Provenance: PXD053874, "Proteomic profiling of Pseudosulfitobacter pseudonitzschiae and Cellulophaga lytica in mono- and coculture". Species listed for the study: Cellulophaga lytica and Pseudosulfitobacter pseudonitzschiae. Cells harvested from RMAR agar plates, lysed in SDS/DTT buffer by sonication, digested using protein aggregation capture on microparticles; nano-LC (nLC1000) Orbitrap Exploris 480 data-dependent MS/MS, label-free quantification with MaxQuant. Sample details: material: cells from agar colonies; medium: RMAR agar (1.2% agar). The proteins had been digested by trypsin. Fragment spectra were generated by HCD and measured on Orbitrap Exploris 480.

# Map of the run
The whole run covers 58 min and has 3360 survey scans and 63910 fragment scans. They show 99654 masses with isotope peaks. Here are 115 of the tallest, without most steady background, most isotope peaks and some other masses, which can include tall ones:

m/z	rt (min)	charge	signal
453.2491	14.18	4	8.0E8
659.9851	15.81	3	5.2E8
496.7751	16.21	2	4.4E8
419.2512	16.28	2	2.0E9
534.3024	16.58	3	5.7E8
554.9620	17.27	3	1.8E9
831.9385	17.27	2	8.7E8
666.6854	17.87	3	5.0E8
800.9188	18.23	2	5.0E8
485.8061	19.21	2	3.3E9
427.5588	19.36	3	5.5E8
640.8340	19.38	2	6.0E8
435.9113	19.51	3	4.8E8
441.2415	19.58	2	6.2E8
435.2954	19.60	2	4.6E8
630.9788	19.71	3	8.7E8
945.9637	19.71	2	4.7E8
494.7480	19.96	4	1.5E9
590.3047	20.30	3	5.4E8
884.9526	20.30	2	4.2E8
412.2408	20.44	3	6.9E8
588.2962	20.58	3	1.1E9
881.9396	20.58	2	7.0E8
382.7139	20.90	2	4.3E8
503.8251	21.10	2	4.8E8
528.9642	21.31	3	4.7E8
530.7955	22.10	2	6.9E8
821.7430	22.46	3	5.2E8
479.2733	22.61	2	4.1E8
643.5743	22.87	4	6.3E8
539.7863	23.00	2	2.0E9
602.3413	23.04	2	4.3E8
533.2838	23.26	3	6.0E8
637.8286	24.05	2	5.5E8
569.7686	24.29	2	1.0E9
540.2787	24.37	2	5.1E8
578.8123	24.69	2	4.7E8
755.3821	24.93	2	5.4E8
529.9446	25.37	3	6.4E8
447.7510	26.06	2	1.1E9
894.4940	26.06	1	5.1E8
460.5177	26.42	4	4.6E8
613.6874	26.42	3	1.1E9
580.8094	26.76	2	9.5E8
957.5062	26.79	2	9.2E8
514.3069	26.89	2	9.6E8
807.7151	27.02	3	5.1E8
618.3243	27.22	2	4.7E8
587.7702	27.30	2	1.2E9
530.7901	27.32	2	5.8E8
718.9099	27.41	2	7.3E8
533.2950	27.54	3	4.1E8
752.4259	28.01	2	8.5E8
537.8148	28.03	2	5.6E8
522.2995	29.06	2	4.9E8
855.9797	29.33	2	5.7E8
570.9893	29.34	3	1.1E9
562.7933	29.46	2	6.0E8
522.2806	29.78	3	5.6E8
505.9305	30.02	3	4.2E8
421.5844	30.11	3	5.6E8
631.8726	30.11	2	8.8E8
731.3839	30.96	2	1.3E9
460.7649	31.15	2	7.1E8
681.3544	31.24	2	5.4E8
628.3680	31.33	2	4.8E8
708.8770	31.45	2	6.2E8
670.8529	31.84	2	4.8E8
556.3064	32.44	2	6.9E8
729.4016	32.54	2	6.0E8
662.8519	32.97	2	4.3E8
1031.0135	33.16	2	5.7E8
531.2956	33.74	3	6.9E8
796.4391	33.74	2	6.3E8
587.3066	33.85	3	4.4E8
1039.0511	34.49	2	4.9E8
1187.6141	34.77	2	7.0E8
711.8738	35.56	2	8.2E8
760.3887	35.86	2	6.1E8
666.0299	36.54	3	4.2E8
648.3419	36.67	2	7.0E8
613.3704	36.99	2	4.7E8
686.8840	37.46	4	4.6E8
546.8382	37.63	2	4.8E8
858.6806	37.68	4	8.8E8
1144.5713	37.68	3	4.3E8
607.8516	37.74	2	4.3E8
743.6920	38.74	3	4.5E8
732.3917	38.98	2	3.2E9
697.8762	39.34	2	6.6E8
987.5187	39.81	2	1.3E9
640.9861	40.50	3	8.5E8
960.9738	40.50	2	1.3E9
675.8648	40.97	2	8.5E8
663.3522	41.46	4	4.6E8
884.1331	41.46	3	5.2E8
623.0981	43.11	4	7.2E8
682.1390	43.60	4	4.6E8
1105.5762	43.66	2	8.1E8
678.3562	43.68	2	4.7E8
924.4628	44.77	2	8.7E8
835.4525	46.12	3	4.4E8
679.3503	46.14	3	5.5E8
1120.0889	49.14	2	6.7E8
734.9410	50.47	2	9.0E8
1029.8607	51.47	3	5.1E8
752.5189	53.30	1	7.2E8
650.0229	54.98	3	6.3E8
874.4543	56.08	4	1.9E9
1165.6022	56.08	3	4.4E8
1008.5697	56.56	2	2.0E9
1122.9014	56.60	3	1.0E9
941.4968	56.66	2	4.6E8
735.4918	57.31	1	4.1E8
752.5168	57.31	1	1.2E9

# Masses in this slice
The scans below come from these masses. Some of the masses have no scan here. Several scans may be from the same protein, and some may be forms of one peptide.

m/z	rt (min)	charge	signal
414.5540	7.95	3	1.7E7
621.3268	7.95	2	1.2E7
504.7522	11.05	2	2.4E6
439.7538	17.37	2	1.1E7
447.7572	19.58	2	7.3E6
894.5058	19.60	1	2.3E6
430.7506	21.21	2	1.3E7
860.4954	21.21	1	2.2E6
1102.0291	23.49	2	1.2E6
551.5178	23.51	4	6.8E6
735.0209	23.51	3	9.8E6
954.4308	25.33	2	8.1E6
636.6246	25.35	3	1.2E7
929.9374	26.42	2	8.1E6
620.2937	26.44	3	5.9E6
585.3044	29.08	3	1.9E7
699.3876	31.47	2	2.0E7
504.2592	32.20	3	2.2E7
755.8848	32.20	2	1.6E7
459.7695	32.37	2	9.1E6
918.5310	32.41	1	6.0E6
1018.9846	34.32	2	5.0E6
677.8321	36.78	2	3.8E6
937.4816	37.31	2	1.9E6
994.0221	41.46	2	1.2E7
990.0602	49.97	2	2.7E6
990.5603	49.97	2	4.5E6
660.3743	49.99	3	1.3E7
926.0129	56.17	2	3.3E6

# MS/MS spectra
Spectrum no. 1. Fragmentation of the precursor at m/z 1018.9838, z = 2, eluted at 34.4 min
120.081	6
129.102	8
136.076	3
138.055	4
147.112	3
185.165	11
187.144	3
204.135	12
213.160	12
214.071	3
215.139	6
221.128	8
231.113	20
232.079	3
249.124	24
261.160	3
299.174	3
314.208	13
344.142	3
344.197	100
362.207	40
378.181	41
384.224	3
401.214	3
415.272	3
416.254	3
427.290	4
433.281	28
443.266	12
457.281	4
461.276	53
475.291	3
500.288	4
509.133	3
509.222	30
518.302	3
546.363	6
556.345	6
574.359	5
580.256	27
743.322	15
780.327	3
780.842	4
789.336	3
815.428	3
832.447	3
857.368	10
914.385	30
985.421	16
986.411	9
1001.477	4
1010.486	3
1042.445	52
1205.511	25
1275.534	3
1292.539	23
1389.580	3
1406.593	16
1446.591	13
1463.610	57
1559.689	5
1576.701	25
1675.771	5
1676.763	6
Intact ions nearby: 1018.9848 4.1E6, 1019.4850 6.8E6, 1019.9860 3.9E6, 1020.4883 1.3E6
Best candidate: FTIVIGNSYGAGNYAMC[+71.0371]GK (strong)
Source protein: Methylcrotonoyl-CoA carboxylase (Celly_2700, F0RAF4)
Fragment assignments: imm. F at 120.081 | y1-H2O+ at 129.102 | imm. Y at 136.076 | y1+ at 147.112 | internal IV-CO at 185.165 | internal TI-CO at 187.144 | y2+ at 204.135 | internal IV at 213.160 | internal TI at 215.139 | a2+ at 221.128 | b2-H2O+ at 231.113 | b2+ at 249.124 | internal TIV at 314.208 | b3-H2O+ at 344.197 | b3+ at 362.207 | y3+ at 378.181 | internal VIGN at 384.224 | internal TIVI at 427.290 | a4+ at 433.281 | b4-H2O+ at 443.266 | b4+ at 461.276 | y4+ at 509.222 | a5+ at 546.363 | b5-H2O+ at 556.345 | b5+ at 574.359 | y5+ at 580.256 | y6+ at 743.322 | y15-NH3++ at 780.327 | b8-NH3+ at 815.428 | b8+ at 832.447 | y7+ at 857.368 | y8+ at 914.385 | y9+ at 985.421 | y10+ at 1042.445 | y11+ at 1205.511 | y12+ at 1292.539 | y13+ at 1406.593 | y14-NH3+ at 1446.591 | y14+ at 1463.610 | y15+ at 1576.701 | y16+ at 1675.771 | y16+ iso1 at 1676.763

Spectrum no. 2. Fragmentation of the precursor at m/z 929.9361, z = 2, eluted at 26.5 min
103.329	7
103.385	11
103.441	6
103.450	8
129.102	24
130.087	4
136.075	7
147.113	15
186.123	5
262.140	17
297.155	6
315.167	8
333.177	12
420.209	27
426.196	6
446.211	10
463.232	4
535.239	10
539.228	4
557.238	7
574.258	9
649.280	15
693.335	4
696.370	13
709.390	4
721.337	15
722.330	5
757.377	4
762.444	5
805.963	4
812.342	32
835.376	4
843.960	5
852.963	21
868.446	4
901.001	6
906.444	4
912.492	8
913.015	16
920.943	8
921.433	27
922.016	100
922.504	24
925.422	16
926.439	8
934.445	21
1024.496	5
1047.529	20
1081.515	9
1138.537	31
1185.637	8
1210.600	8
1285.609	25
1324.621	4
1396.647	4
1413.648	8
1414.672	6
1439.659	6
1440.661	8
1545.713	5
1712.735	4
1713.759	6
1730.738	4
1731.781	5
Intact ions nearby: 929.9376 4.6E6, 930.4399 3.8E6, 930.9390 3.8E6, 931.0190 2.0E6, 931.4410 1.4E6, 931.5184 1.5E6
Best candidate: KGEMQFGGVIYNDSADK (very strong)
Source protein: Methylcrotonoyl-CoA carboxylase (Celly_2700, F0RAF4)
Fragment assignments: y1-H2O+ at 129.102 | y1-NH3+ at 130.087 | imm. Y at 136.075 | y1+ at 147.113 | b2+ at 186.123 | y2+ at 262.140 | b3-H2O+ at 297.155 | b3+ at 315.167 | y3+ at 333.177 | y4+ at 420.209 | b4+ at 446.211 | y5+ at 535.239 | b5-NH3+ at 557.238 | b5+ at 574.258 | y6+ at 649.280 | a6+ at 693.335 | b6+ at 721.337 | y7+ at 812.342 | b8+ at 835.376 | a9+ at 906.444 | precursor-H2O++ at 920.943 | precursor-NH3++ at 921.433 | y8+ at 925.422 | b9+ at 934.445 | y9+ at 1024.496 | b10+ at 1047.529 | y10+ at 1081.515 | y11+ at 1138.537 | b11+ at 1210.600 | y12+ at 1285.609 | b12+ at 1324.621 | y13-NH3+ at 1396.647 | y13+ at 1413.648 | b13+ at 1439.659 | b13+ iso1 at 1440.661 | b16+ at 1712.735 | y16-NH3+ at 1713.759

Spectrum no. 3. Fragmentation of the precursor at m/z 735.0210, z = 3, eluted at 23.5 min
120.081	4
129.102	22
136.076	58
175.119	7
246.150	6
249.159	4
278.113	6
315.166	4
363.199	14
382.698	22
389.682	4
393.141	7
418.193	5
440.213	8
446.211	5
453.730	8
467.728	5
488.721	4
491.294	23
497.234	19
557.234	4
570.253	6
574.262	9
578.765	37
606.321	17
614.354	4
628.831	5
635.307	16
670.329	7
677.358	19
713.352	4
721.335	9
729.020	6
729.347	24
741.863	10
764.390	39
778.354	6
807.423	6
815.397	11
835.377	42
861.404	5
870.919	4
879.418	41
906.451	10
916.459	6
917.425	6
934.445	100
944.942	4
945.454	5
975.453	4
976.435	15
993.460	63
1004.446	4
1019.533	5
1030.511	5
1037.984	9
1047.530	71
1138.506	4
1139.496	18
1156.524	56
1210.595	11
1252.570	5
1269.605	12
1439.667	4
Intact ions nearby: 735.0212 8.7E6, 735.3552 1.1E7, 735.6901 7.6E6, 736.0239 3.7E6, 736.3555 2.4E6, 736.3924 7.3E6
Compared with scan 2, this peptide measures about 344.18 Da heavier. The peaks in common include that scan's b4+, b5+, b6+, b8+, b9+, b10+, b11+ and b13+. Moved by the same mass: scan 2's y1+ to 491.294 (y4+ here), y2+ to 606.321 (y5+ here), y3+ to 677.358 (y6+ here), y4+ to 764.390 (y7+ here), y5+ to 879.418 (y8+ here).
Best candidate: KGEMQFGGVIYNDSADKSTR (very strong)
Source protein: Methylcrotonoyl-CoA carboxylase (Celly_2700, F0RAF4)
Fragment assignments: imm. F at 120.081 | imm. Y at 136.076 | y1+ at 175.119 | y4++ at 246.150 | internal YN at 278.113 | b3+ at 315.166 | y3+ at 363.199 | y7++ at 382.698 | b7++ at 389.682 | internal YND at 393.141 | b8++ at 418.193 | y8++ at 440.213 | b4+ at 446.211 | b9++ at 467.728 | y9-NH3++ at 488.721 | y4+ at 491.294 | y9++ at 497.234 | b5-NH3+ at 557.234 | y10-NH3++ at 570.253 | b5+ at 574.262 | y10++ at 578.765 | y5+ at 606.321 | y11++ at 635.307 | y6+ at 677.358 | y13++ at 713.352 | b6+ at 721.335 | precursor-H2O+++ at 729.020 | precursor-NH3+++ at 729.347 | y14++ at 741.863 | y7+ at 764.390 | b7+ at 778.354 | y15++ at 815.397 | b8+ at 835.377 | y8-H2O+ at 861.404 | y16-NH3++ at 870.919 | y8+ at 879.418 | a9+ at 906.451 | b9-NH3+ at 917.425 | b9+ at 934.445 | y17++ at 944.942 | y9-H2O+ at 975.453 | y9-NH3+ at 976.435 | y9+ at 993.460 | a10+ at 1019.533 | b10-NH3+ at 1030.511 | y19++ at 1037.984 | b10+ at 1047.530 | y10-H2O+ at 1138.506 | y10-NH3+ at 1139.496 | y10+ at 1156.524 | b11+ at 1210.595 | y11+ at 1269.605 | b13+ at 1439.667

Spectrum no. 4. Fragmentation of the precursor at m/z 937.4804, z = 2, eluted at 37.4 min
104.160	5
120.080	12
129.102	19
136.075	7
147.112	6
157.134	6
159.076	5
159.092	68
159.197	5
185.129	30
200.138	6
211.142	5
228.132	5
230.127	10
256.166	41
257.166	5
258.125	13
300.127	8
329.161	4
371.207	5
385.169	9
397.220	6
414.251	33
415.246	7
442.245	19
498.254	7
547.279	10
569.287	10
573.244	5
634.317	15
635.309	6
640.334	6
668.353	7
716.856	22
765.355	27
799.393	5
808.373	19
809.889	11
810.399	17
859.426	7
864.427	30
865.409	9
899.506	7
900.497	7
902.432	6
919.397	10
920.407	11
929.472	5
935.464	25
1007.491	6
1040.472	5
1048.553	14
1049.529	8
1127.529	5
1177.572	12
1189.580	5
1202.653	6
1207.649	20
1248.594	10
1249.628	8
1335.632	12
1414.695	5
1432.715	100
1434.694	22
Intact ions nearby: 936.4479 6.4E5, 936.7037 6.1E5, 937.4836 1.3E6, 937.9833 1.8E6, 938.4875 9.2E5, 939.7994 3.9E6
Best candidate: IAAWPSAELAVMSGNSAAK (very strong)
Source protein: Methylcrotonoyl-CoA carboxylase (Celly_2700, F0RAF4)
Fragment assignments: y1-H2O+ at 129.102 | y1+ at 147.112 | a2+ at 157.134 | internal SA at 159.076 | imm. W at 159.092 | b2+ at 185.129 | y2-H2O+ at 200.138 | internal AW-CO at 230.127 | b3+ at 256.166 | internal AW at 258.125 | internal AAW at 329.161 | internal PSAE at 385.169 | a4+ at 414.251 | b4+ at 442.245 | internal PSAEL at 498.254 | y6+ at 547.279 | y7+ at 634.317 | y15++ at 716.856 | y8+ at 765.355 | y16++ at 809.889 | y9+ at 864.427 | y10+ at 935.464 | y11+ at 1048.553 | y12+ at 1177.572 | y14+ at 1335.632 | y15-H2O+ at 1414.695 | y15+ at 1432.715

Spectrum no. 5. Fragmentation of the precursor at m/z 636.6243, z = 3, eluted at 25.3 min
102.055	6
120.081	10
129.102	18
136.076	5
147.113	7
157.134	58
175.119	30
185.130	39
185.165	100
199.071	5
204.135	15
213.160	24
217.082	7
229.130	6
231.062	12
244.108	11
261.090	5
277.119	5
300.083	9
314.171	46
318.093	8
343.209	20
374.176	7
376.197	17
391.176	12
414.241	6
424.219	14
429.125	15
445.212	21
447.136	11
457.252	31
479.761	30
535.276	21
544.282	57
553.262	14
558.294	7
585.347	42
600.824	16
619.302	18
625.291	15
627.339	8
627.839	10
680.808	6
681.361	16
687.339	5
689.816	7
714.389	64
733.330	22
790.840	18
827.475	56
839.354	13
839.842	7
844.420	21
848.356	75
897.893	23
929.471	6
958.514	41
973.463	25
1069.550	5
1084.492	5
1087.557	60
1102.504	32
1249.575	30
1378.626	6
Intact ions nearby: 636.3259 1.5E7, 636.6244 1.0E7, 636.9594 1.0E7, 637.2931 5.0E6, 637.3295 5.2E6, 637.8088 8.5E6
Best candidate: LVDDSEFEEYKEGYGK (very strong)
Source protein: Methylcrotonoyl-CoA carboxylase (Celly_2700, F0RAF4)
Fragment assignments: imm. E at 102.055 | imm. F at 120.081 | y1-H2O+ at 129.102 | imm. Y at 136.076 | y1+ at 147.113 | a2+ at 185.165 | y2+ at 204.135 | b2+ at 213.160 | internal DDS-H2O at 300.083 | internal DDS at 318.093 | y4+ at 424.219 | internal DDSE at 447.136 | y5+ at 553.262 | y10++ at 625.291 | y11-H2O++ at 680.808 | y6+ at 681.361 | y11++ at 689.816 | y12++ at 733.330 | y13++ at 790.840 | y14-H2O++ at 839.354 | y14-NH3++ at 839.842 | y7+ at 844.420 | y14++ at 848.356 | y15++ at 897.893 | y8+ at 973.463 | y9-H2O+ at 1084.492 | y9+ at 1102.504 | y10+ at 1249.575 | y11+ at 1378.626

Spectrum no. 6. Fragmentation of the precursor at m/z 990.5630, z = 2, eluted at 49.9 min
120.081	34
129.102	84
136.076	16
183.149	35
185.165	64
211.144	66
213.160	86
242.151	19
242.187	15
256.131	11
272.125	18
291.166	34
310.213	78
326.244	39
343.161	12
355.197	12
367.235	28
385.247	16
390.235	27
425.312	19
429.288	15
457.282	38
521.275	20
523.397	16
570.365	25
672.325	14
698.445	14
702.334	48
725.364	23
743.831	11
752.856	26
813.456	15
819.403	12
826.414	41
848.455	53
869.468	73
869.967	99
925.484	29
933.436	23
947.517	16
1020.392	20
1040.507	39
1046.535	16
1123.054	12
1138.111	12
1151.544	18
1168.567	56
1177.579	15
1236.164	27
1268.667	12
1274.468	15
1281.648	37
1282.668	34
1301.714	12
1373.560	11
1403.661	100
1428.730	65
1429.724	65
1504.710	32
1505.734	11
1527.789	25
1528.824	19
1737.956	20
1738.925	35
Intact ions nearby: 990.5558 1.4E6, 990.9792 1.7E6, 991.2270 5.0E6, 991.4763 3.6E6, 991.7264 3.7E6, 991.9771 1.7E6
Best candidate: KIPLVFLQDVTGFMVGSK isolated at M+1 (very strong)
Source protein: Methylcrotonoyl-CoA carboxylase (Celly_2700, F0RAF4)
Fragment assignments: imm. F at 120.081 | y1-H2O+ at 129.102 | b2+ at 242.187 | y3+ at 291.166 | internal PLV at 310.213 | internal QDV at 343.161 | y4+ at 390.235 | internal PLVF at 457.282 | y5+ at 521.275 | internal PLVFL at 570.365 | y7+ at 725.364 | y8+ at 826.414 | y16++ at 869.468 | y16++ iso1 at 869.967 | y9+ at 925.484 | y10+ at 1040.507 | y11-NH3+ at 1151.544 | y11+ at 1168.567 | y12+ at 1281.648 | y13+ at 1428.730 | y13+ iso1 at 1429.724 | y14+ at 1527.789

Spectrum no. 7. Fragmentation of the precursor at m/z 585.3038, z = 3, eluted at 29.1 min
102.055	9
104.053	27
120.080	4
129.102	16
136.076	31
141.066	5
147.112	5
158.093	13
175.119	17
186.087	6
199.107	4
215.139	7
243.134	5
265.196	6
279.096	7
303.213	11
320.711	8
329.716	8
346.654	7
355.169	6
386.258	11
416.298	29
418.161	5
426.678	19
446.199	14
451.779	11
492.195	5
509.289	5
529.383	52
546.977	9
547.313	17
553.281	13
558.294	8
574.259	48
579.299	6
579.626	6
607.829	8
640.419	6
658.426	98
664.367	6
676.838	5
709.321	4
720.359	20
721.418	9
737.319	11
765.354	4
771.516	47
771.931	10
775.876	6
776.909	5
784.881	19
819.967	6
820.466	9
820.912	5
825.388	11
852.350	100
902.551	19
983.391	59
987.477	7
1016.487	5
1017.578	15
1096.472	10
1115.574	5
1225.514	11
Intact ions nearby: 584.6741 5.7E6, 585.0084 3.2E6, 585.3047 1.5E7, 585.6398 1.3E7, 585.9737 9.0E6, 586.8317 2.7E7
Best candidate: SRSDQYDMLEIIKR (very strong)
Source protein: Methylcrotonoyl-CoA carboxylase (Celly_2700, F0RAF4)
Fragment assignments: imm. E at 102.055 | imm. M at 104.053 | imm. Y at 136.076 | y1-NH3+ at 158.093 | y1+ at 175.119 | internal LE-CO at 215.139 | internal LE at 243.134 | y4++ at 265.196 | internal YD at 279.096 | y2+ at 303.213 | y5-H2O++ at 320.711 | y5++ at 329.716 | y6++ at 386.258 | y3+ at 416.298 | b7-NH3++ at 418.161 | b7++ at 426.678 | b4+ at 446.199 | y7++ at 451.779 | b8++ at 492.195 | y8++ at 509.289 | y4+ at 529.383 | b5+ at 574.259 | precursor-H2O+++ at 579.299 | precursor-NH3+++ at 579.626 | y5-H2O+ at 640.419 | y5+ at 658.426 | b6+ at 737.319 | y6+ at 771.516 | b7+ at 852.350 | y7+ at 902.551 | b8+ at 983.391 | y8+ at 1017.578 | b9+ at 1096.472 | b10+ at 1225.514

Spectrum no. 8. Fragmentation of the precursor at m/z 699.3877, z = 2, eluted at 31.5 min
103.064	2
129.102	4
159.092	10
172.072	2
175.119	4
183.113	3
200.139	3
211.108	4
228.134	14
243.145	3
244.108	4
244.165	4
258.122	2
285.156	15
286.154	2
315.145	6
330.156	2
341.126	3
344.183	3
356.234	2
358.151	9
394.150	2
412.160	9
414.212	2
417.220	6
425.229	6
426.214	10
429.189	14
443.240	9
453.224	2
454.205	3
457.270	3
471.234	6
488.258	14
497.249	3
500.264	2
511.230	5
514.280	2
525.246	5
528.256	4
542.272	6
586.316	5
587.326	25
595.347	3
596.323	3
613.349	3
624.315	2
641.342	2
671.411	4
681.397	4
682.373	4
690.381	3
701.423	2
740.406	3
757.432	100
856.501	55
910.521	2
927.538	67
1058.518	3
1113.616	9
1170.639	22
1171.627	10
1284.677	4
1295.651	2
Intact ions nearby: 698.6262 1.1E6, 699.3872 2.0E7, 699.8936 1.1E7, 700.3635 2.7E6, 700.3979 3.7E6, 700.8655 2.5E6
Best candidate: INGWAVGIVANQR (very strong)
Source protein: Methylcrotonoyl-CoA carboxylase (Celly_2700, F0RAF4)
Fragment assignments: imm. W at 159.092 | internal NG at 172.072 | y1+ at 175.119 | a2+ at 200.139 | b2-NH3+ at 211.108 | b2+ at 228.134 | internal GW at 244.108 | internal WA at 258.122 | b3+ at 285.156 | y2-NH3+ at 286.154 | internal GWA at 315.145 | internal NGW at 358.151 | internal GWAV at 414.212 | y3+ at 417.220 | internal NGWA at 429.189 | a4+ at 443.240 | b4-H2O+ at 453.224 | b4-NH3+ at 454.205 | b4+ at 471.234 | y4+ at 488.258 | a5+ at 514.280 | b5-NH3+ at 525.246 | b5+ at 542.272 | y5+ at 587.326 | a6+ at 613.349 | b6-NH3+ at 624.315 | b6+ at 641.342 | precursor-H2O++ at 690.381 | y7-NH3+ at 740.406 | y7+ at 757.432 | y8+ at 856.501 | b9+ at 910.521 | y9+ at 927.538 | y10+ at 1113.616 | y11+ at 1170.639 | y12+ at 1284.677

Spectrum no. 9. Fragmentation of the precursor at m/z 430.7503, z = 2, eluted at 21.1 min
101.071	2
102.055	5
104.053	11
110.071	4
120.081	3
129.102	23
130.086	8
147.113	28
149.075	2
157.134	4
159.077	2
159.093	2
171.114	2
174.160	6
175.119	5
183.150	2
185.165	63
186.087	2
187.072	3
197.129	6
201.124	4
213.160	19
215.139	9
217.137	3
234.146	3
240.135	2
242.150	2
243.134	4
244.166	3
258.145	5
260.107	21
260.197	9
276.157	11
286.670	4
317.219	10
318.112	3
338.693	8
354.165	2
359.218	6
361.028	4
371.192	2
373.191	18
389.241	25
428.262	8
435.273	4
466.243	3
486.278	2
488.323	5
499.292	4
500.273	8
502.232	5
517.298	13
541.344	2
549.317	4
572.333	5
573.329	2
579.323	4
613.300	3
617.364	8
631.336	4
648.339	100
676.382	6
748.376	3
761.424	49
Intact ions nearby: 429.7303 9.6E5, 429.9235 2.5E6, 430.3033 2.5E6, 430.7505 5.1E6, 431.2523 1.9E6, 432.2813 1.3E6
Best candidate: VLMQIEK (very strong)
Source protein: Methylcrotonoyl-CoA carboxylase (Celly_2700, F0RAF4)
Fragment assignments: imm. Q at 101.071 | imm. E at 102.055 | imm. M at 104.053 | y1-H2O+ at 129.102 | y1-NH3+ at 130.086 | y1+ at 147.113 | a2+ at 185.165 | b2+ at 213.160 | internal IE-CO at 215.139 | internal QI at 242.150 | internal IE at 243.134 | y2-H2O+ at 258.145 | internal MQ at 260.107 | y2+ at 276.157 | internal QIE at 371.192 | internal LMQ at 373.191 | y3+ at 389.241 | internal LMQI at 486.278 | y4-H2O+ at 499.292 | y4-NH3+ at 500.273 | internal MQIE at 502.232 | y4+ at 517.298 | y5+ at 648.339 | y6+ at 761.424

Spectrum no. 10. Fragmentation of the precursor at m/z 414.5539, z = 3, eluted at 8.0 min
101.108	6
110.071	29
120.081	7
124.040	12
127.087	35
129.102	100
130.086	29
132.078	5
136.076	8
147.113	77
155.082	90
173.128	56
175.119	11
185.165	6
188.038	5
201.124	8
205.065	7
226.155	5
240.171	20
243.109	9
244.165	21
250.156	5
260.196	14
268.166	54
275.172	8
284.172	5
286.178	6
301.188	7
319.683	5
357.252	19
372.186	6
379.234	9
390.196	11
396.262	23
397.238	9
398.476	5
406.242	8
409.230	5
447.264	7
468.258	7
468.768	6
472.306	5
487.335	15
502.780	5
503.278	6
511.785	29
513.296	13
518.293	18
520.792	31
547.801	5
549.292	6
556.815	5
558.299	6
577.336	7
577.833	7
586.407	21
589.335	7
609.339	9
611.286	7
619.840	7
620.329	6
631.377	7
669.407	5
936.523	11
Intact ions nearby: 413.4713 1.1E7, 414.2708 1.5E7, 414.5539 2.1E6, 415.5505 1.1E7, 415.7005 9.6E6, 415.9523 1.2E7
Best candidate: SEHSGIIKDGAK (very strong)
Source protein: Methylcrotonoyl-CoA carboxylase (Celly_2700, F0RAF4)
Fragment assignments: imm. K at 101.108 | imm. H at 110.071 | y1-H2O+ at 129.102 | y1-NH3+ at 130.086 | y1+ at 147.113 | y2-NH3+ at 201.124 | y3+ at 275.172 | y4-H2O+ at 372.186 | y4+ at 390.196 | y10++ at 513.296 | y5+ at 518.293 | b6+ at 611.286 | y6+ at 631.377

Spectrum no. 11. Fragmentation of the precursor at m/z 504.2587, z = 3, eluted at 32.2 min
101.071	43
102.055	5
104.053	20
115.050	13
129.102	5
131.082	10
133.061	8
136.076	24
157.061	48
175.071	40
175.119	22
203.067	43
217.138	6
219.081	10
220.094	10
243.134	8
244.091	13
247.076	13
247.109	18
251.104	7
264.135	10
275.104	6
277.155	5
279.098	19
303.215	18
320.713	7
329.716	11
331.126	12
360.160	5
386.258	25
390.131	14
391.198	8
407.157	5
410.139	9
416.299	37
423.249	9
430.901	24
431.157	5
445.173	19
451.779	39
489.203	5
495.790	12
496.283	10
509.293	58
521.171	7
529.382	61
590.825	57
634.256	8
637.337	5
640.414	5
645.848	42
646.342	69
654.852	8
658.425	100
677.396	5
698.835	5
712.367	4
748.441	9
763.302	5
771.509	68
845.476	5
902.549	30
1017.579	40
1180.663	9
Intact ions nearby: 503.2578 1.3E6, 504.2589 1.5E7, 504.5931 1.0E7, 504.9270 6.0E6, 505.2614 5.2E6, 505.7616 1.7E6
Compared with scan 7, this peptide measures about 243.14 Da lighter. The peaks in common include that scan's y5+, y5++, y6+, y6++, y7+, y7++, y8+ and y8++. Moved by the same mass: scan 7's b4+ to 203.067 (b2+ here), b5+ to 331.126 (b3+ here).
Best candidate: SDQYDMLEIIKR (very strong)
Source protein: Methylcrotonoyl-CoA carboxylase (Celly_2700, F0RAF4)
Fragment assignments: imm. Q at 101.071 | imm. E at 102.055 | imm. M at 104.053 | imm. Y at 136.076 | a2+ at 175.071 | y1+ at 175.119 | b2+ at 203.067 | internal DM-CO at 219.081 | internal LE at 243.134 | internal DQ at 244.091 | internal DM at 247.076 | internal YD-CO at 251.104 | internal YD at 279.098 | y2+ at 303.215 | y5-H2O++ at 320.713 | y5++ at 329.716 | b3+ at 331.126 | internal DML at 360.160 | y6++ at 386.258 | internal DQY at 407.157 | internal YDM at 410.139 | y3+ at 416.299 | y7++ at 451.779 | internal DMLE at 489.203 | y8++ at 509.293 | y4+ at 529.382 | y9++ at 590.825 | y5-H2O+ at 640.414 | y10-H2O++ at 645.848 | y10-NH3++ at 646.342 | y10++ at 654.852 | y5+ at 658.425 | y11++ at 712.367 | y6+ at 771.509 | y7+ at 902.549 | y8+ at 1017.579

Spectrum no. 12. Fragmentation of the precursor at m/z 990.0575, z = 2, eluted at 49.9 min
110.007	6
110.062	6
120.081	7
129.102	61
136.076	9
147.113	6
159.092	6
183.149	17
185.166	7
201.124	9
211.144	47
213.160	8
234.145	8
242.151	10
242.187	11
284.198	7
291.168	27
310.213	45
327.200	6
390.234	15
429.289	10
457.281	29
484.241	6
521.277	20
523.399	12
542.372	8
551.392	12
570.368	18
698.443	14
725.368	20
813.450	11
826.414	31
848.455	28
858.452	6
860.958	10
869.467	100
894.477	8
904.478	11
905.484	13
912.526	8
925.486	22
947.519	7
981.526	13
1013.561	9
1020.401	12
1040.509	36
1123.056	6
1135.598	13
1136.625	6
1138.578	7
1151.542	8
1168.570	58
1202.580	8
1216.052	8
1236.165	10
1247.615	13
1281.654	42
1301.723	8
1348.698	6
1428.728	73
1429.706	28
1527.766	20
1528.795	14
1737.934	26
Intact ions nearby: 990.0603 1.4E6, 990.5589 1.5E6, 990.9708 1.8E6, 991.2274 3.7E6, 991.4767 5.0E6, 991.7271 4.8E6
Best candidate: KIPLVFLQDVTGFMVGSK (very strong)
Source protein: Methylcrotonoyl-CoA carboxylase (Celly_2700, F0RAF4)
Fragment assignments: imm. F at 120.081 | y1-H2O+ at 129.102 | y1+ at 147.113 | internal IP-CO at 183.149 | internal LV-CO at 185.166 | internal VT at 201.124 | internal IP at 211.144 | internal LV at 213.160 | y2+ at 234.145 | internal LQ at 242.151 | b2+ at 242.187 | y3+ at 291.168 | internal PLV at 310.213 | y4+ at 390.234 | internal PLVF at 457.281 | y5+ at 521.277 | a5+ at 523.399 | b5+ at 551.392 | internal PLVFL at 570.368 | y7+ at 725.368 | y8+ at 826.414 | y16-NH3++ at 860.958 | y16++ at 869.467 | y9+ at 925.486 | y10+ at 1040.509 | y11-NH3+ at 1151.542 | y11+ at 1168.570 | y12+ at 1281.654 | y13+ at 1428.728 | y16+ at 1737.934

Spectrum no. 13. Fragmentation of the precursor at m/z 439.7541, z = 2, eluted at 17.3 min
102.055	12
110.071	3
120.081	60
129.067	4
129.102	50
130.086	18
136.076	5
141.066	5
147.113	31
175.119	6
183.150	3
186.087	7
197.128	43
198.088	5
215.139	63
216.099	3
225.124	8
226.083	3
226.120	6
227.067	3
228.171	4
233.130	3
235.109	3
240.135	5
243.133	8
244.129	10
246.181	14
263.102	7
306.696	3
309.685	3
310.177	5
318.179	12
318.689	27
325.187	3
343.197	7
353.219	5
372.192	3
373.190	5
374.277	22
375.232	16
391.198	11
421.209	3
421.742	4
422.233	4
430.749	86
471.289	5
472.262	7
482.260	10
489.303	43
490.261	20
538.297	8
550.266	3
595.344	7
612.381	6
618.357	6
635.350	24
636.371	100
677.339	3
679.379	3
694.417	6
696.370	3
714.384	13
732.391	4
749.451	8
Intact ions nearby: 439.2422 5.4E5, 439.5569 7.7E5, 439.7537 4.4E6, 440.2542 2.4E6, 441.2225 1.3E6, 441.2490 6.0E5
Best candidate: ELFDKVK (very strong)
Source protein: Methylcrotonoyl-CoA carboxylase (Celly_2700, F0RAF4)
Fragment assignments: a1+ at 102.055 | imm. F at 120.081 | y1-H2O+ at 129.102 | y1-NH3+ at 130.086 | y1+ at 147.113 | a2+ at 215.139 | b2-H2O+ at 225.124 | y2-H2O+ at 228.171 | internal FD-CO at 235.109 | b2+ at 243.133 | internal DK at 244.129 | y2+ at 246.181 | internal FD at 263.102 | y5-H2O++ at 309.685 | y5-NH3++ at 310.177 | y5++ at 318.689 | internal DKV at 343.197 | b3-H2O+ at 372.192 | y3+ at 374.277 | y6++ at 375.232 | internal FDK at 391.198 | precursor-H2O++ at 430.749 | y4-H2O+ at 471.289 | y4+ at 489.303 | y5-H2O+ at 618.357 | y5+ at 636.371 | b6-H2O+ at 714.384 | b6+ at 732.391 | y6+ at 749.451

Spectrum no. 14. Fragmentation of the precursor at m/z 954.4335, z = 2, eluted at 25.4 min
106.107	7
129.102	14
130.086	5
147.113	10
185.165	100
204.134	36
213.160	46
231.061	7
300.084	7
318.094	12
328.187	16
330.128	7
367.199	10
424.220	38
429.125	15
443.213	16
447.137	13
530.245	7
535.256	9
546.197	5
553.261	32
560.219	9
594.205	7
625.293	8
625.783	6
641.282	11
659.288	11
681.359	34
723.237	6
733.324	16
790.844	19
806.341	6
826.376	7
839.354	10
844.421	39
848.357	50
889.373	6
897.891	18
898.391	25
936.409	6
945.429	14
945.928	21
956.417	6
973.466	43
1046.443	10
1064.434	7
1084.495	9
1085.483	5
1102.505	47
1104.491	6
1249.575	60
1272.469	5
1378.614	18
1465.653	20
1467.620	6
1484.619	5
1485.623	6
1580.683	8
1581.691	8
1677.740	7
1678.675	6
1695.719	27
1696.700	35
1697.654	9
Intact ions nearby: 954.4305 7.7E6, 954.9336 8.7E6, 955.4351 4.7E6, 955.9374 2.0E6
Same neutral mass as scan 5, in a different charge state and at about the same time. The peaks in common include scan 5's y9+, y10+, y10++, y11+, y12++, y13++, y14++ and y15++.
Best candidate: LVDDSEFEEYKEGYGK (very strong)
Source protein: Methylcrotonoyl-CoA carboxylase (Celly_2700, F0RAF4)
Fragment assignments: y1-H2O+ at 129.102 | y1-NH3+ at 130.086 | y1+ at 147.113 | a2+ at 185.165 | y2+ at 204.134 | b2+ at 213.160 | internal DD at 231.061 | internal DDS-H2O at 300.084 | internal DDS at 318.094 | b3+ at 328.187 | internal VDD at 330.128 | y3+ at 367.199 | y4+ at 424.220 | b4+ at 443.213 | internal DDSE at 447.137 | b5+ at 530.245 | y5-H2O+ at 535.256 | y5+ at 553.261 | y10++ at 625.293 | b6-H2O+ at 641.282 | b6+ at 659.288 | y6+ at 681.359 | y12++ at 733.324 | y13++ at 790.844 | y14-H2O++ at 839.354 | y7+ at 844.421 | y14++ at 848.357 | y15-NH3++ at 889.373 | y15++ at 897.891 | y15++ iso1 at 898.391 | precursor-H2O++ at 945.429 | precursor-NH3++ at 945.928 | y8+ at 973.466 | b9-H2O+ at 1046.443 | b9+ at 1064.434 | y9-H2O+ at 1084.495 | y9-NH3+ at 1085.483 | y9+ at 1102.505 | y10+ at 1249.575 | y11+ at 1378.614 | y12+ at 1465.653 | b12-NH3+ at 1467.620 | y13+ at 1580.683 | y13+ iso1 at 1581.691 | y14-NH3+ at 1678.675 | y14+ at 1695.719

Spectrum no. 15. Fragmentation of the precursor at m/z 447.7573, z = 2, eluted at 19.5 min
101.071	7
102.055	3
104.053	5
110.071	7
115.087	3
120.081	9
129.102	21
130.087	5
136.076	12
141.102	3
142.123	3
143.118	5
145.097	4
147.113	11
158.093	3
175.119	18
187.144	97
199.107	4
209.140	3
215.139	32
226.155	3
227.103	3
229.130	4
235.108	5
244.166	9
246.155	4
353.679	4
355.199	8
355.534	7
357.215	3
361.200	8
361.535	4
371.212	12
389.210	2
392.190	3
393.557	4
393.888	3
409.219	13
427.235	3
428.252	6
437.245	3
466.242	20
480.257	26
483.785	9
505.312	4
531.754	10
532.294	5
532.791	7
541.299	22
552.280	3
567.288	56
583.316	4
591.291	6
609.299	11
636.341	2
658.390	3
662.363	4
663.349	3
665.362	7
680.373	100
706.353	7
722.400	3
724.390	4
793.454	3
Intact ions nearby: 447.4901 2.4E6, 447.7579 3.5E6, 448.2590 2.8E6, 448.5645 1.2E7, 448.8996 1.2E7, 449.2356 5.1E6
Best candidate: TIITGYAR (very strong)
Source protein: Methylcrotonoyl-CoA carboxylase (Celly_2700, F0RAF4)
Fragment assignments: imm. Y at 136.076 | y1-NH3+ at 158.093 | y1+ at 175.119 | a2+ at 187.144 | b2+ at 215.139 | y2-NH3+ at 229.130 | internal YA at 235.108 | y2+ at 246.155 | y3-NH3+ at 392.190 | y3+ at 409.219 | y4+ at 466.242 | y5+ at 567.288 | y6-H2O+ at 662.363 | y6-NH3+ at 663.349 | y6+ at 680.373 | y7+ at 793.454

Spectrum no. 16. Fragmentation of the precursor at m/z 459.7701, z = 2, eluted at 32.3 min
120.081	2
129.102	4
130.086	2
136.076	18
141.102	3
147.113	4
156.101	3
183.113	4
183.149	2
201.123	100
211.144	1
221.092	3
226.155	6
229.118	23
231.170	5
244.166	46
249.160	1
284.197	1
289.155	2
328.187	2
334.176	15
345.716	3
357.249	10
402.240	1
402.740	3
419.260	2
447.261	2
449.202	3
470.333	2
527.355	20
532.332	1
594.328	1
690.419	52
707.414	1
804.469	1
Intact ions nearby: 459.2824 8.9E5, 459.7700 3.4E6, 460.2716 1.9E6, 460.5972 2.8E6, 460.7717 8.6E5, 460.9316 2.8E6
Best candidate: DIYGILPK (very strong)
Source protein: Methylcrotonoyl-CoA carboxylase (Celly_2700, F0RAF4)
Fragment assignments: y1-H2O+ at 129.102 | y1-NH3+ at 130.086 | imm. Y at 136.076 | y1+ at 147.113 | internal LP-CO at 183.149 | a2+ at 201.123 | internal LP at 211.144 | internal YG at 221.092 | y2-H2O+ at 226.155 | b2+ at 229.118 | y2+ at 244.166 | internal GIL at 284.197 | internal IYG at 334.176 | y6++ at 345.716 | y3+ at 357.249 | internal IYGI at 447.261 | b4+ at 449.202 | y4+ at 470.333 | y5+ at 527.355 | y6+ at 690.419

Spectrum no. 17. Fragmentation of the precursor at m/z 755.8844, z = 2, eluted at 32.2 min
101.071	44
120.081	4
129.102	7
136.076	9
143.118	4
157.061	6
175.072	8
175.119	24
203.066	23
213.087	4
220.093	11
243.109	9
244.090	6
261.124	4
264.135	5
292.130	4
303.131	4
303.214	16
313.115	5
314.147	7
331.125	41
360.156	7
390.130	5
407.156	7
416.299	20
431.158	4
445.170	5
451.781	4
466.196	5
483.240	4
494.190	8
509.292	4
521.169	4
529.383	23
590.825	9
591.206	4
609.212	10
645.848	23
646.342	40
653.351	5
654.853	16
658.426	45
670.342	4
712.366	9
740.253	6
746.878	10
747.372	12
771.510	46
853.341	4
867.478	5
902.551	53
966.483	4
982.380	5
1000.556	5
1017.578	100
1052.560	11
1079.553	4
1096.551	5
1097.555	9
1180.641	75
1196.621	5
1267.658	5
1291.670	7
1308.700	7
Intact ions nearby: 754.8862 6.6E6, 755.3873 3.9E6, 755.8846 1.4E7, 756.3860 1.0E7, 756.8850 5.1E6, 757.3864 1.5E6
Same neutral mass as scan 11, at another charge and at about the same time. Recurring here: scan 11's y6+, y7+, y7++, y8+, y8++, y9++, y10++ and y11++.
Best candidate: SDQYDMLEIIKR (very strong)
Source protein: Methylcrotonoyl-CoA carboxylase (Celly_2700, F0RAF4)
Fragment assignments: imm. Q at 101.071 | imm. Y at 136.076 | a2+ at 175.072 | y1+ at 175.119 | b2+ at 203.066 | internal QY-CO at 264.135 | internal QY at 292.130 | a3+ at 303.131 | y2+ at 303.214 | b3-H2O+ at 313.115 | b3+ at 331.125 | internal DQY at 407.156 | y3+ at 416.299 | y7++ at 451.781 | a4+ at 466.196 | b4+ at 494.190 | y8++ at 509.292 | y4+ at 529.383 | y9++ at 590.825 | b5-H2O+ at 591.206 | b5+ at 609.212 | y10-H2O++ at 645.848 | y10-NH3++ at 646.342 | y10++ at 654.853 | y5+ at 658.426 | y11++ at 712.366 | b6+ at 740.253 | precursor-H2O++ at 746.878 | precursor-NH3++ at 747.372 | y6+ at 771.510 | b7+ at 853.341 | y7+ at 902.551 | b8+ at 982.380 | y8-NH3+ at 1000.556 | y8+ at 1017.578 | y9+ at 1180.641 | y10-NH3+ at 1291.670 | y10+ at 1308.700

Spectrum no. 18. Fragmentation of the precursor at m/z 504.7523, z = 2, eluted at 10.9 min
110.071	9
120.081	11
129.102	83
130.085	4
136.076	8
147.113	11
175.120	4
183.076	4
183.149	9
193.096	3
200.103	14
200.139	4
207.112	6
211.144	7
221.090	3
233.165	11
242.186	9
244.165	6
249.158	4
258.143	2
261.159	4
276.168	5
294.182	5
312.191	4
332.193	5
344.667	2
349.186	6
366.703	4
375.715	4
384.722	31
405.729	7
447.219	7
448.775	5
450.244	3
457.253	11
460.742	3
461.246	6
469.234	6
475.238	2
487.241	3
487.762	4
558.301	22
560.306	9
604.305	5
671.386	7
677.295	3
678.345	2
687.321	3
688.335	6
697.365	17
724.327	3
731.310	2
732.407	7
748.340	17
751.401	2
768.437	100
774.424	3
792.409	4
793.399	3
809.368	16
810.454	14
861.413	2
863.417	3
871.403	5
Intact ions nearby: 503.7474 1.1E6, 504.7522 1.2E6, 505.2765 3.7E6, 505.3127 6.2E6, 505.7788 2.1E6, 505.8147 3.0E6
Best candidate: FIANC[+71.0371]NQK (strong)
Source protein: Methylcrotonoyl-CoA carboxylase (Celly_2700, F0RAF4)
Fragment assignments: imm. F at 120.081 | y1-H2O+ at 129.102 | y1-NH3+ at 130.085 | y1+ at 147.113 | a2+ at 233.165 | y2-NH3+ at 258.143 | b2+ at 261.159 | b3+ at 332.193 | y5+ at 677.295 | y6-NH3+ at 731.310 | y6+ at 748.340 | y7+ at 861.413

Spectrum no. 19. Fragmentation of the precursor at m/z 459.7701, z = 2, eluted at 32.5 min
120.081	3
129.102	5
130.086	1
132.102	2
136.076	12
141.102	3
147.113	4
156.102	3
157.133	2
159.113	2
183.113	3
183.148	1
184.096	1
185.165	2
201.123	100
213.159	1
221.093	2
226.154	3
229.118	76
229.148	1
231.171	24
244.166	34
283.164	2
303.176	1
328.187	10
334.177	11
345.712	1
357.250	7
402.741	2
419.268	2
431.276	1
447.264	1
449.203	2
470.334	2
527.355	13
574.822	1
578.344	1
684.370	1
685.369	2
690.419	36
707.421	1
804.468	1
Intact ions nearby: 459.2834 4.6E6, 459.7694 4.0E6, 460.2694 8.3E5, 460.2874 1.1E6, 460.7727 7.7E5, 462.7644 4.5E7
The same precursor as scan 16 and at about the same time. Shared peaks include that scan's b4+, y1+, y2+, y3+, y4+, y5+, y6+ and y6++.
Best candidate: DIYGILPK (very strong)
Source protein: Methylcrotonoyl-CoA carboxylase (Celly_2700, F0RAF4)
Fragment assignments: y1-H2O+ at 129.102 | y1-NH3+ at 130.086 | imm. Y at 136.076 | y1+ at 147.113 | a2+ at 201.123 | internal YG at 221.093 | y2-H2O+ at 226.154 | b2+ at 229.118 | y2+ at 244.166 | internal IYG at 334.177 | y6++ at 345.712 | y3+ at 357.250 | internal IYGI at 447.264 | b4+ at 449.203 | y4+ at 470.334 | y5+ at 527.355 | y6+ at 690.419

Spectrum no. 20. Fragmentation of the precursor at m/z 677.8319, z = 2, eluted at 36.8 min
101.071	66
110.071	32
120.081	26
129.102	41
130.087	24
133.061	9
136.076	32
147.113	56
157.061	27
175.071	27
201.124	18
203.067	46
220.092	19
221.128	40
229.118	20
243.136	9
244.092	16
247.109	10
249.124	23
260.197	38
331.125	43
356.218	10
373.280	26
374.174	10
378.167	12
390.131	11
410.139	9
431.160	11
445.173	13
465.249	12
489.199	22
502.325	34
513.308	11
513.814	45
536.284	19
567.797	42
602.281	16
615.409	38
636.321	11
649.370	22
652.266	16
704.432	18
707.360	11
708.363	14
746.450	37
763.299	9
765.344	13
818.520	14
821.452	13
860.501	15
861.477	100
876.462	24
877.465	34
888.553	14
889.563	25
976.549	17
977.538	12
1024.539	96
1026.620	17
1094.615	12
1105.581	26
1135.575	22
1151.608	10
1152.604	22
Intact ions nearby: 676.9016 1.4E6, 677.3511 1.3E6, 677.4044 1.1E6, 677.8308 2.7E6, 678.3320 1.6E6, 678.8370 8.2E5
Against scan 17, this peptide measures about 156.11 Da lighter. Recurring here: that scan's b2+ and b3+. Shifted by that mass: scan 17's y2+ to 147.113 (y1+ here), y3+ to 260.197 (y2+ here), y4+ to 373.280 (y3+ here), y5+ to 502.325 (y4+ here), y6+ to 615.409 (y5+ here).
Best candidate: SDQYDMLEIIK (very strong)
Source protein: Methylcrotonoyl-CoA carboxylase (Celly_2700, F0RAF4)
Fragment assignments: imm. Q at 101.071 | y1-H2O+ at 129.102 | y1-NH3+ at 130.087 | imm. Y at 136.076 | y1+ at 147.113 | a2+ at 175.071 | b2+ at 203.067 | internal LE at 243.136 | internal DQ at 244.092 | y2+ at 260.197 | b3+ at 331.125 | internal LEI at 356.218 | y3+ at 373.280 | internal MLE at 374.174 | internal YDM at 410.139 | internal DMLE at 489.199 | y4+ at 502.325 | y9-H2O++ at 567.797 | y5+ at 615.409 | y6+ at 746.450 | y7+ at 861.477 | y8+ at 1024.539 | y9-NH3+ at 1135.575 | y9+ at 1152.604

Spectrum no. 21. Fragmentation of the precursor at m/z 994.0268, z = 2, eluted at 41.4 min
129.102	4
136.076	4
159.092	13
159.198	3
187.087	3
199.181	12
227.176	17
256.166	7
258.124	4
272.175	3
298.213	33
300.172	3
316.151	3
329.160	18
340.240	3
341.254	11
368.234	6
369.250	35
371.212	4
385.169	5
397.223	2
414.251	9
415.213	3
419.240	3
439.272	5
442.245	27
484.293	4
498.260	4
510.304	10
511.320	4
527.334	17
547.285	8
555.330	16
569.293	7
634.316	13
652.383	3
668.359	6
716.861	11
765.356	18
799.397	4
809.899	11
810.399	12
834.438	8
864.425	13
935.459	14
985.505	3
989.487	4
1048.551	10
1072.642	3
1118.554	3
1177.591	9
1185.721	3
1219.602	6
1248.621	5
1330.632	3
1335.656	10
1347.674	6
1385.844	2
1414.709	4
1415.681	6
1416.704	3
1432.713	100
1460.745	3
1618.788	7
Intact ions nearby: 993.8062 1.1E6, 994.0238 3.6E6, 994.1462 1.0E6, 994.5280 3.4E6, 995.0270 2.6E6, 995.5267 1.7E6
Against scan 4, the neutral mass is about 113.09 Da heavier. Shared peaks include scan 4's y9+, y10+, y11+, y12+, y14+, y15+, y15++ and y16++. Shifted by that mass: scan 4's b2+ to 298.213 (b3+ here), b3+ to 369.250 (b4+ here), b4+ to 555.330 (b5+ here).
Best candidate: LIAAWPSAELAVMSGNSAAK (very strong)
Source protein: Methylcrotonoyl-CoA carboxylase (Celly_2700, F0RAF4)
Fragment assignments: y1-H2O+ at 129.102 | imm. W at 159.092 | a2+ at 199.181 | b2+ at 227.176 | internal IAA at 256.166 | internal AW at 258.124 | b3+ at 298.213 | internal AAW at 329.160 | a4+ at 341.254 | b4+ at 369.250 | internal PSAE at 385.169 | internal IAAW at 442.245 | a5+ at 527.334 | y6+ at 547.285 | b5+ at 555.330 | internal PSAELA at 569.293 | y7+ at 634.316 | b6+ at 652.383 | y15++ at 716.861 | y8+ at 765.356 | y16++ at 809.899 | y16++ iso1 at 810.399 | y9+ at 864.425 | y10+ at 935.459 | precursor-NH3++ at 985.505 | y11+ at 1048.551 | y12+ at 1177.591 | y13+ at 1248.621 | y14+ at 1335.656 | y15-H2O+ at 1414.709 | y15-NH3+ at 1415.681 | y15+ at 1432.713 | y16+ at 1618.788

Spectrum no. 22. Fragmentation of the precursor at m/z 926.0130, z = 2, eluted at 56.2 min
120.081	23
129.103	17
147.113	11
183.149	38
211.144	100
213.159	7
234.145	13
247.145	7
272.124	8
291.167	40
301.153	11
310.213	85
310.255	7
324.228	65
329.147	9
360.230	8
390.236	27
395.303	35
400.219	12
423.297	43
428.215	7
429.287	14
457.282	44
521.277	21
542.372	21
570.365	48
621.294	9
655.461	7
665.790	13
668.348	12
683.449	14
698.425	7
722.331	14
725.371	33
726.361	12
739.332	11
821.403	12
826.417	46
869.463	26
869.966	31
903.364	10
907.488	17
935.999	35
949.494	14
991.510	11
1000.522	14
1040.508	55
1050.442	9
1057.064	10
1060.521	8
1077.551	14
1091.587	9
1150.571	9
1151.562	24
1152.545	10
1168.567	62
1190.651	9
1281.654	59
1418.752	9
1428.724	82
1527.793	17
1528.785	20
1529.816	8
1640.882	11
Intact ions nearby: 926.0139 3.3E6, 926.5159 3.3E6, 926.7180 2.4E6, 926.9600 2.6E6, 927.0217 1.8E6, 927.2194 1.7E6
Relative to scan 12, the neutral mass is about 128.09 Da lighter. Recurring here: that scan's y5+, y7+, y8+, y10+, y11+, y12+, y13+ and y16++. Moved by the same mass: that scan's b5+ to 423.297 (b4+ here).
Best candidate: IPLVFLQDVTGFMVGSK (very strong)
Source protein: Methylcrotonoyl-CoA carboxylase (Celly_2700, F0RAF4)
Fragment assignments: imm. F at 120.081 | y1-H2O+ at 129.103 | y1+ at 147.113 | a2+ at 183.149 | b2+ at 211.144 | internal LV at 213.159 | y2+ at 234.145 | internal VF at 247.145 | y3+ at 291.167 | internal PLV at 310.213 | b3+ at 324.228 | internal LVF at 360.230 | y4+ at 390.236 | a4+ at 395.303 | b4+ at 423.297 | internal PLVF at 457.282 | y5+ at 521.277 | a5+ at 542.372 | b5+ at 570.365 | y6+ at 668.348 | b6+ at 683.449 | internal PLVFLQ at 698.425 | y7+ at 725.371 | y8+ at 826.417 | y16++ at 869.463 | y16++ iso1 at 869.966 | y10+ at 1040.508 | y11+ at 1168.567 | y12+ at 1281.654 | y13+ at 1428.724 | y14+ at 1527.793 | y14+ iso1 at 1528.785 | y15+ at 1640.882

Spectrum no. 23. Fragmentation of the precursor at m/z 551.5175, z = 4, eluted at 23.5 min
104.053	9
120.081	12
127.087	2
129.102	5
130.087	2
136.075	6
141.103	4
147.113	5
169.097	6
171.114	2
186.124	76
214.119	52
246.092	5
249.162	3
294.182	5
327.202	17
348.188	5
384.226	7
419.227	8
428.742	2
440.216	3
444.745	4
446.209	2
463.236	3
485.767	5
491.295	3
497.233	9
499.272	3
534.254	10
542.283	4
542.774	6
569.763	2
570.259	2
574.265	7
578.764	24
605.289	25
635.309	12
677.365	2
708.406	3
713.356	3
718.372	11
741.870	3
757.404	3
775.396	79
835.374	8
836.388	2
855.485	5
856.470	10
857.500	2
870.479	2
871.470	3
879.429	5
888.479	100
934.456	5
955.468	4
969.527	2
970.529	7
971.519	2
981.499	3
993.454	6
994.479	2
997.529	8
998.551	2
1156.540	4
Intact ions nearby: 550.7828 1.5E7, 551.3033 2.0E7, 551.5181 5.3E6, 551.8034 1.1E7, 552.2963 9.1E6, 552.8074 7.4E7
The same neutral mass as scan 3, at another charge and at about the same time. The peaks in common include scan 3's y8++, y9+, y9++, y10+, y10++, y11++, y13++ and y14++.
Best candidate: KGEMQFGGVIYNDSADKSTR (very strong)
Source protein: Methylcrotonoyl-CoA carboxylase (Celly_2700, F0RAF4)
Fragment assignments: imm. M at 104.053 | imm. F at 120.081 | imm. Y at 136.075 | b2-NH3+ at 169.097 | b2+ at 186.124 | y8++ at 440.216 | b4+ at 446.209 | y4+ at 491.295 | y9++ at 497.233 | y10-H2O++ at 569.763 | y10-NH3++ at 570.259 | b5+ at 574.265 | y10++ at 578.764 | y11++ at 635.309 | y6+ at 677.365 | y13++ at 713.356 | y14++ at 741.870 | b8+ at 835.374 | y8+ at 879.429 | b9+ at 934.456 | y9+ at 993.454 | y10+ at 1156.540
Apparently also in the isolation window: NVLGLADANSK/2 at m/z 551.30, with y1+ at 147.113 | b2+ at 214.119 | b3+ at 327.202 | y3+ at 348.188 | b4+ at 384.226 | y4+ at 419.227 | y5+ at 534.254 | y6+ at 605.289 | y7+ at 718.372 | y8+ at 775.396 | y9+ at 888.479

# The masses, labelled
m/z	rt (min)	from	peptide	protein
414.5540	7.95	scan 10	SEHSGIIKDGAK	Methylcrotonoyl-CoA carboxylase (F0RAF4)
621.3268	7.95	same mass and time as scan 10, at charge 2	SEHSGIIKDGAK	Methylcrotonoyl-CoA carboxylase (F0RAF4)
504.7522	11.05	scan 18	FIANC[+71.0371]NQK	Methylcrotonoyl-CoA carboxylase (F0RAF4)
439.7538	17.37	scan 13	ELFDKVK	Methylcrotonoyl-CoA carboxylase (F0RAF4)
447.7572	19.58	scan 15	TIITGYAR	Methylcrotonoyl-CoA carboxylase (F0RAF4)
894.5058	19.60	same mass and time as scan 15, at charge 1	TIITGYAR	Methylcrotonoyl-CoA carboxylase (F0RAF4)
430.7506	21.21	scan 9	VLMQIEK	Methylcrotonoyl-CoA carboxylase (F0RAF4)
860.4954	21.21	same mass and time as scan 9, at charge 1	VLMQIEK	Methylcrotonoyl-CoA carboxylase (F0RAF4)
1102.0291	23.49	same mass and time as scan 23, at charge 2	KGEMQFGGVIYNDSADKSTR	Methylcrotonoyl-CoA carboxylase (F0RAF4)
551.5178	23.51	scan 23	KGEMQFGGVIYNDSADKSTR	Methylcrotonoyl-CoA carboxylase (F0RAF4)
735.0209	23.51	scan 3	KGEMQFGGVIYNDSADKSTR	Methylcrotonoyl-CoA carboxylase (F0RAF4)
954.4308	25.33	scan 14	LVDDSEFEEYKEGYGK	Methylcrotonoyl-CoA carboxylase (F0RAF4)
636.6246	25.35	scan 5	LVDDSEFEEYKEGYGK	Methylcrotonoyl-CoA carboxylase (F0RAF4)
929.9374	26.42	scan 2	KGEMQFGGVIYNDSADK	Methylcrotonoyl-CoA carboxylase (F0RAF4)
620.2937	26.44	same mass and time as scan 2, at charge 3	KGEMQFGGVIYNDSADK	Methylcrotonoyl-CoA carboxylase (F0RAF4)
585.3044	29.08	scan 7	SRSDQYDMLEIIKR	Methylcrotonoyl-CoA carboxylase (F0RAF4)
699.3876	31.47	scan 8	INGWAVGIVANQR	Methylcrotonoyl-CoA carboxylase (F0RAF4)
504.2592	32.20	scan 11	SDQYDMLEIIKR	Methylcrotonoyl-CoA carboxylase (F0RAF4)
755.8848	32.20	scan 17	SDQYDMLEIIKR	Methylcrotonoyl-CoA carboxylase (F0RAF4)
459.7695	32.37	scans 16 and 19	DIYGILPK	Methylcrotonoyl-CoA carboxylase (F0RAF4)
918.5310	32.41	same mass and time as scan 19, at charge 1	DIYGILPK	Methylcrotonoyl-CoA carboxylase (F0RAF4)
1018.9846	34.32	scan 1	FTIVIGNSYGAGNYAMC[+71.0371]GK	Methylcrotonoyl-CoA carboxylase (F0RAF4)
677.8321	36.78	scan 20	SDQYDMLEIIK	Methylcrotonoyl-CoA carboxylase (F0RAF4)
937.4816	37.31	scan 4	IAAWPSAELAVMSGNSAAK	Methylcrotonoyl-CoA carboxylase (F0RAF4)
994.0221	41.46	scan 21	LIAAWPSAELAVMSGNSAAK	Methylcrotonoyl-CoA carboxylase (F0RAF4)
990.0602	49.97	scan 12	KIPLVFLQDVTGFMVGSK	Methylcrotonoyl-CoA carboxylase (F0RAF4)
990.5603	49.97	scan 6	KIPLVFLQDVTGFMVGSK isolated at M+1	Methylcrotonoyl-CoA carboxylase (F0RAF4)
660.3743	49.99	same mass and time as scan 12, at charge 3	KIPLVFLQDVTGFMVGSK	Methylcrotonoyl-CoA carboxylase (F0RAF4)
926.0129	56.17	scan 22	IPLVFLQDVTGFMVGSK	Methylcrotonoyl-CoA carboxylase (F0RAF4)

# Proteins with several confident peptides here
- Scans 1, 2, 3, 4, 5, 6, 7, 8, 9, 10, 11, 12, 13, 14, 15, 16, 17, 18, 19, 20, 21, 22 and 23: 18 peptides of Methylcrotonoyl-CoA carboxylase (Celly_2700, F0RAF4). These scans cover residues 280-338, 345-402, 415-433, 439-465 and 482-488 of its 542 residues.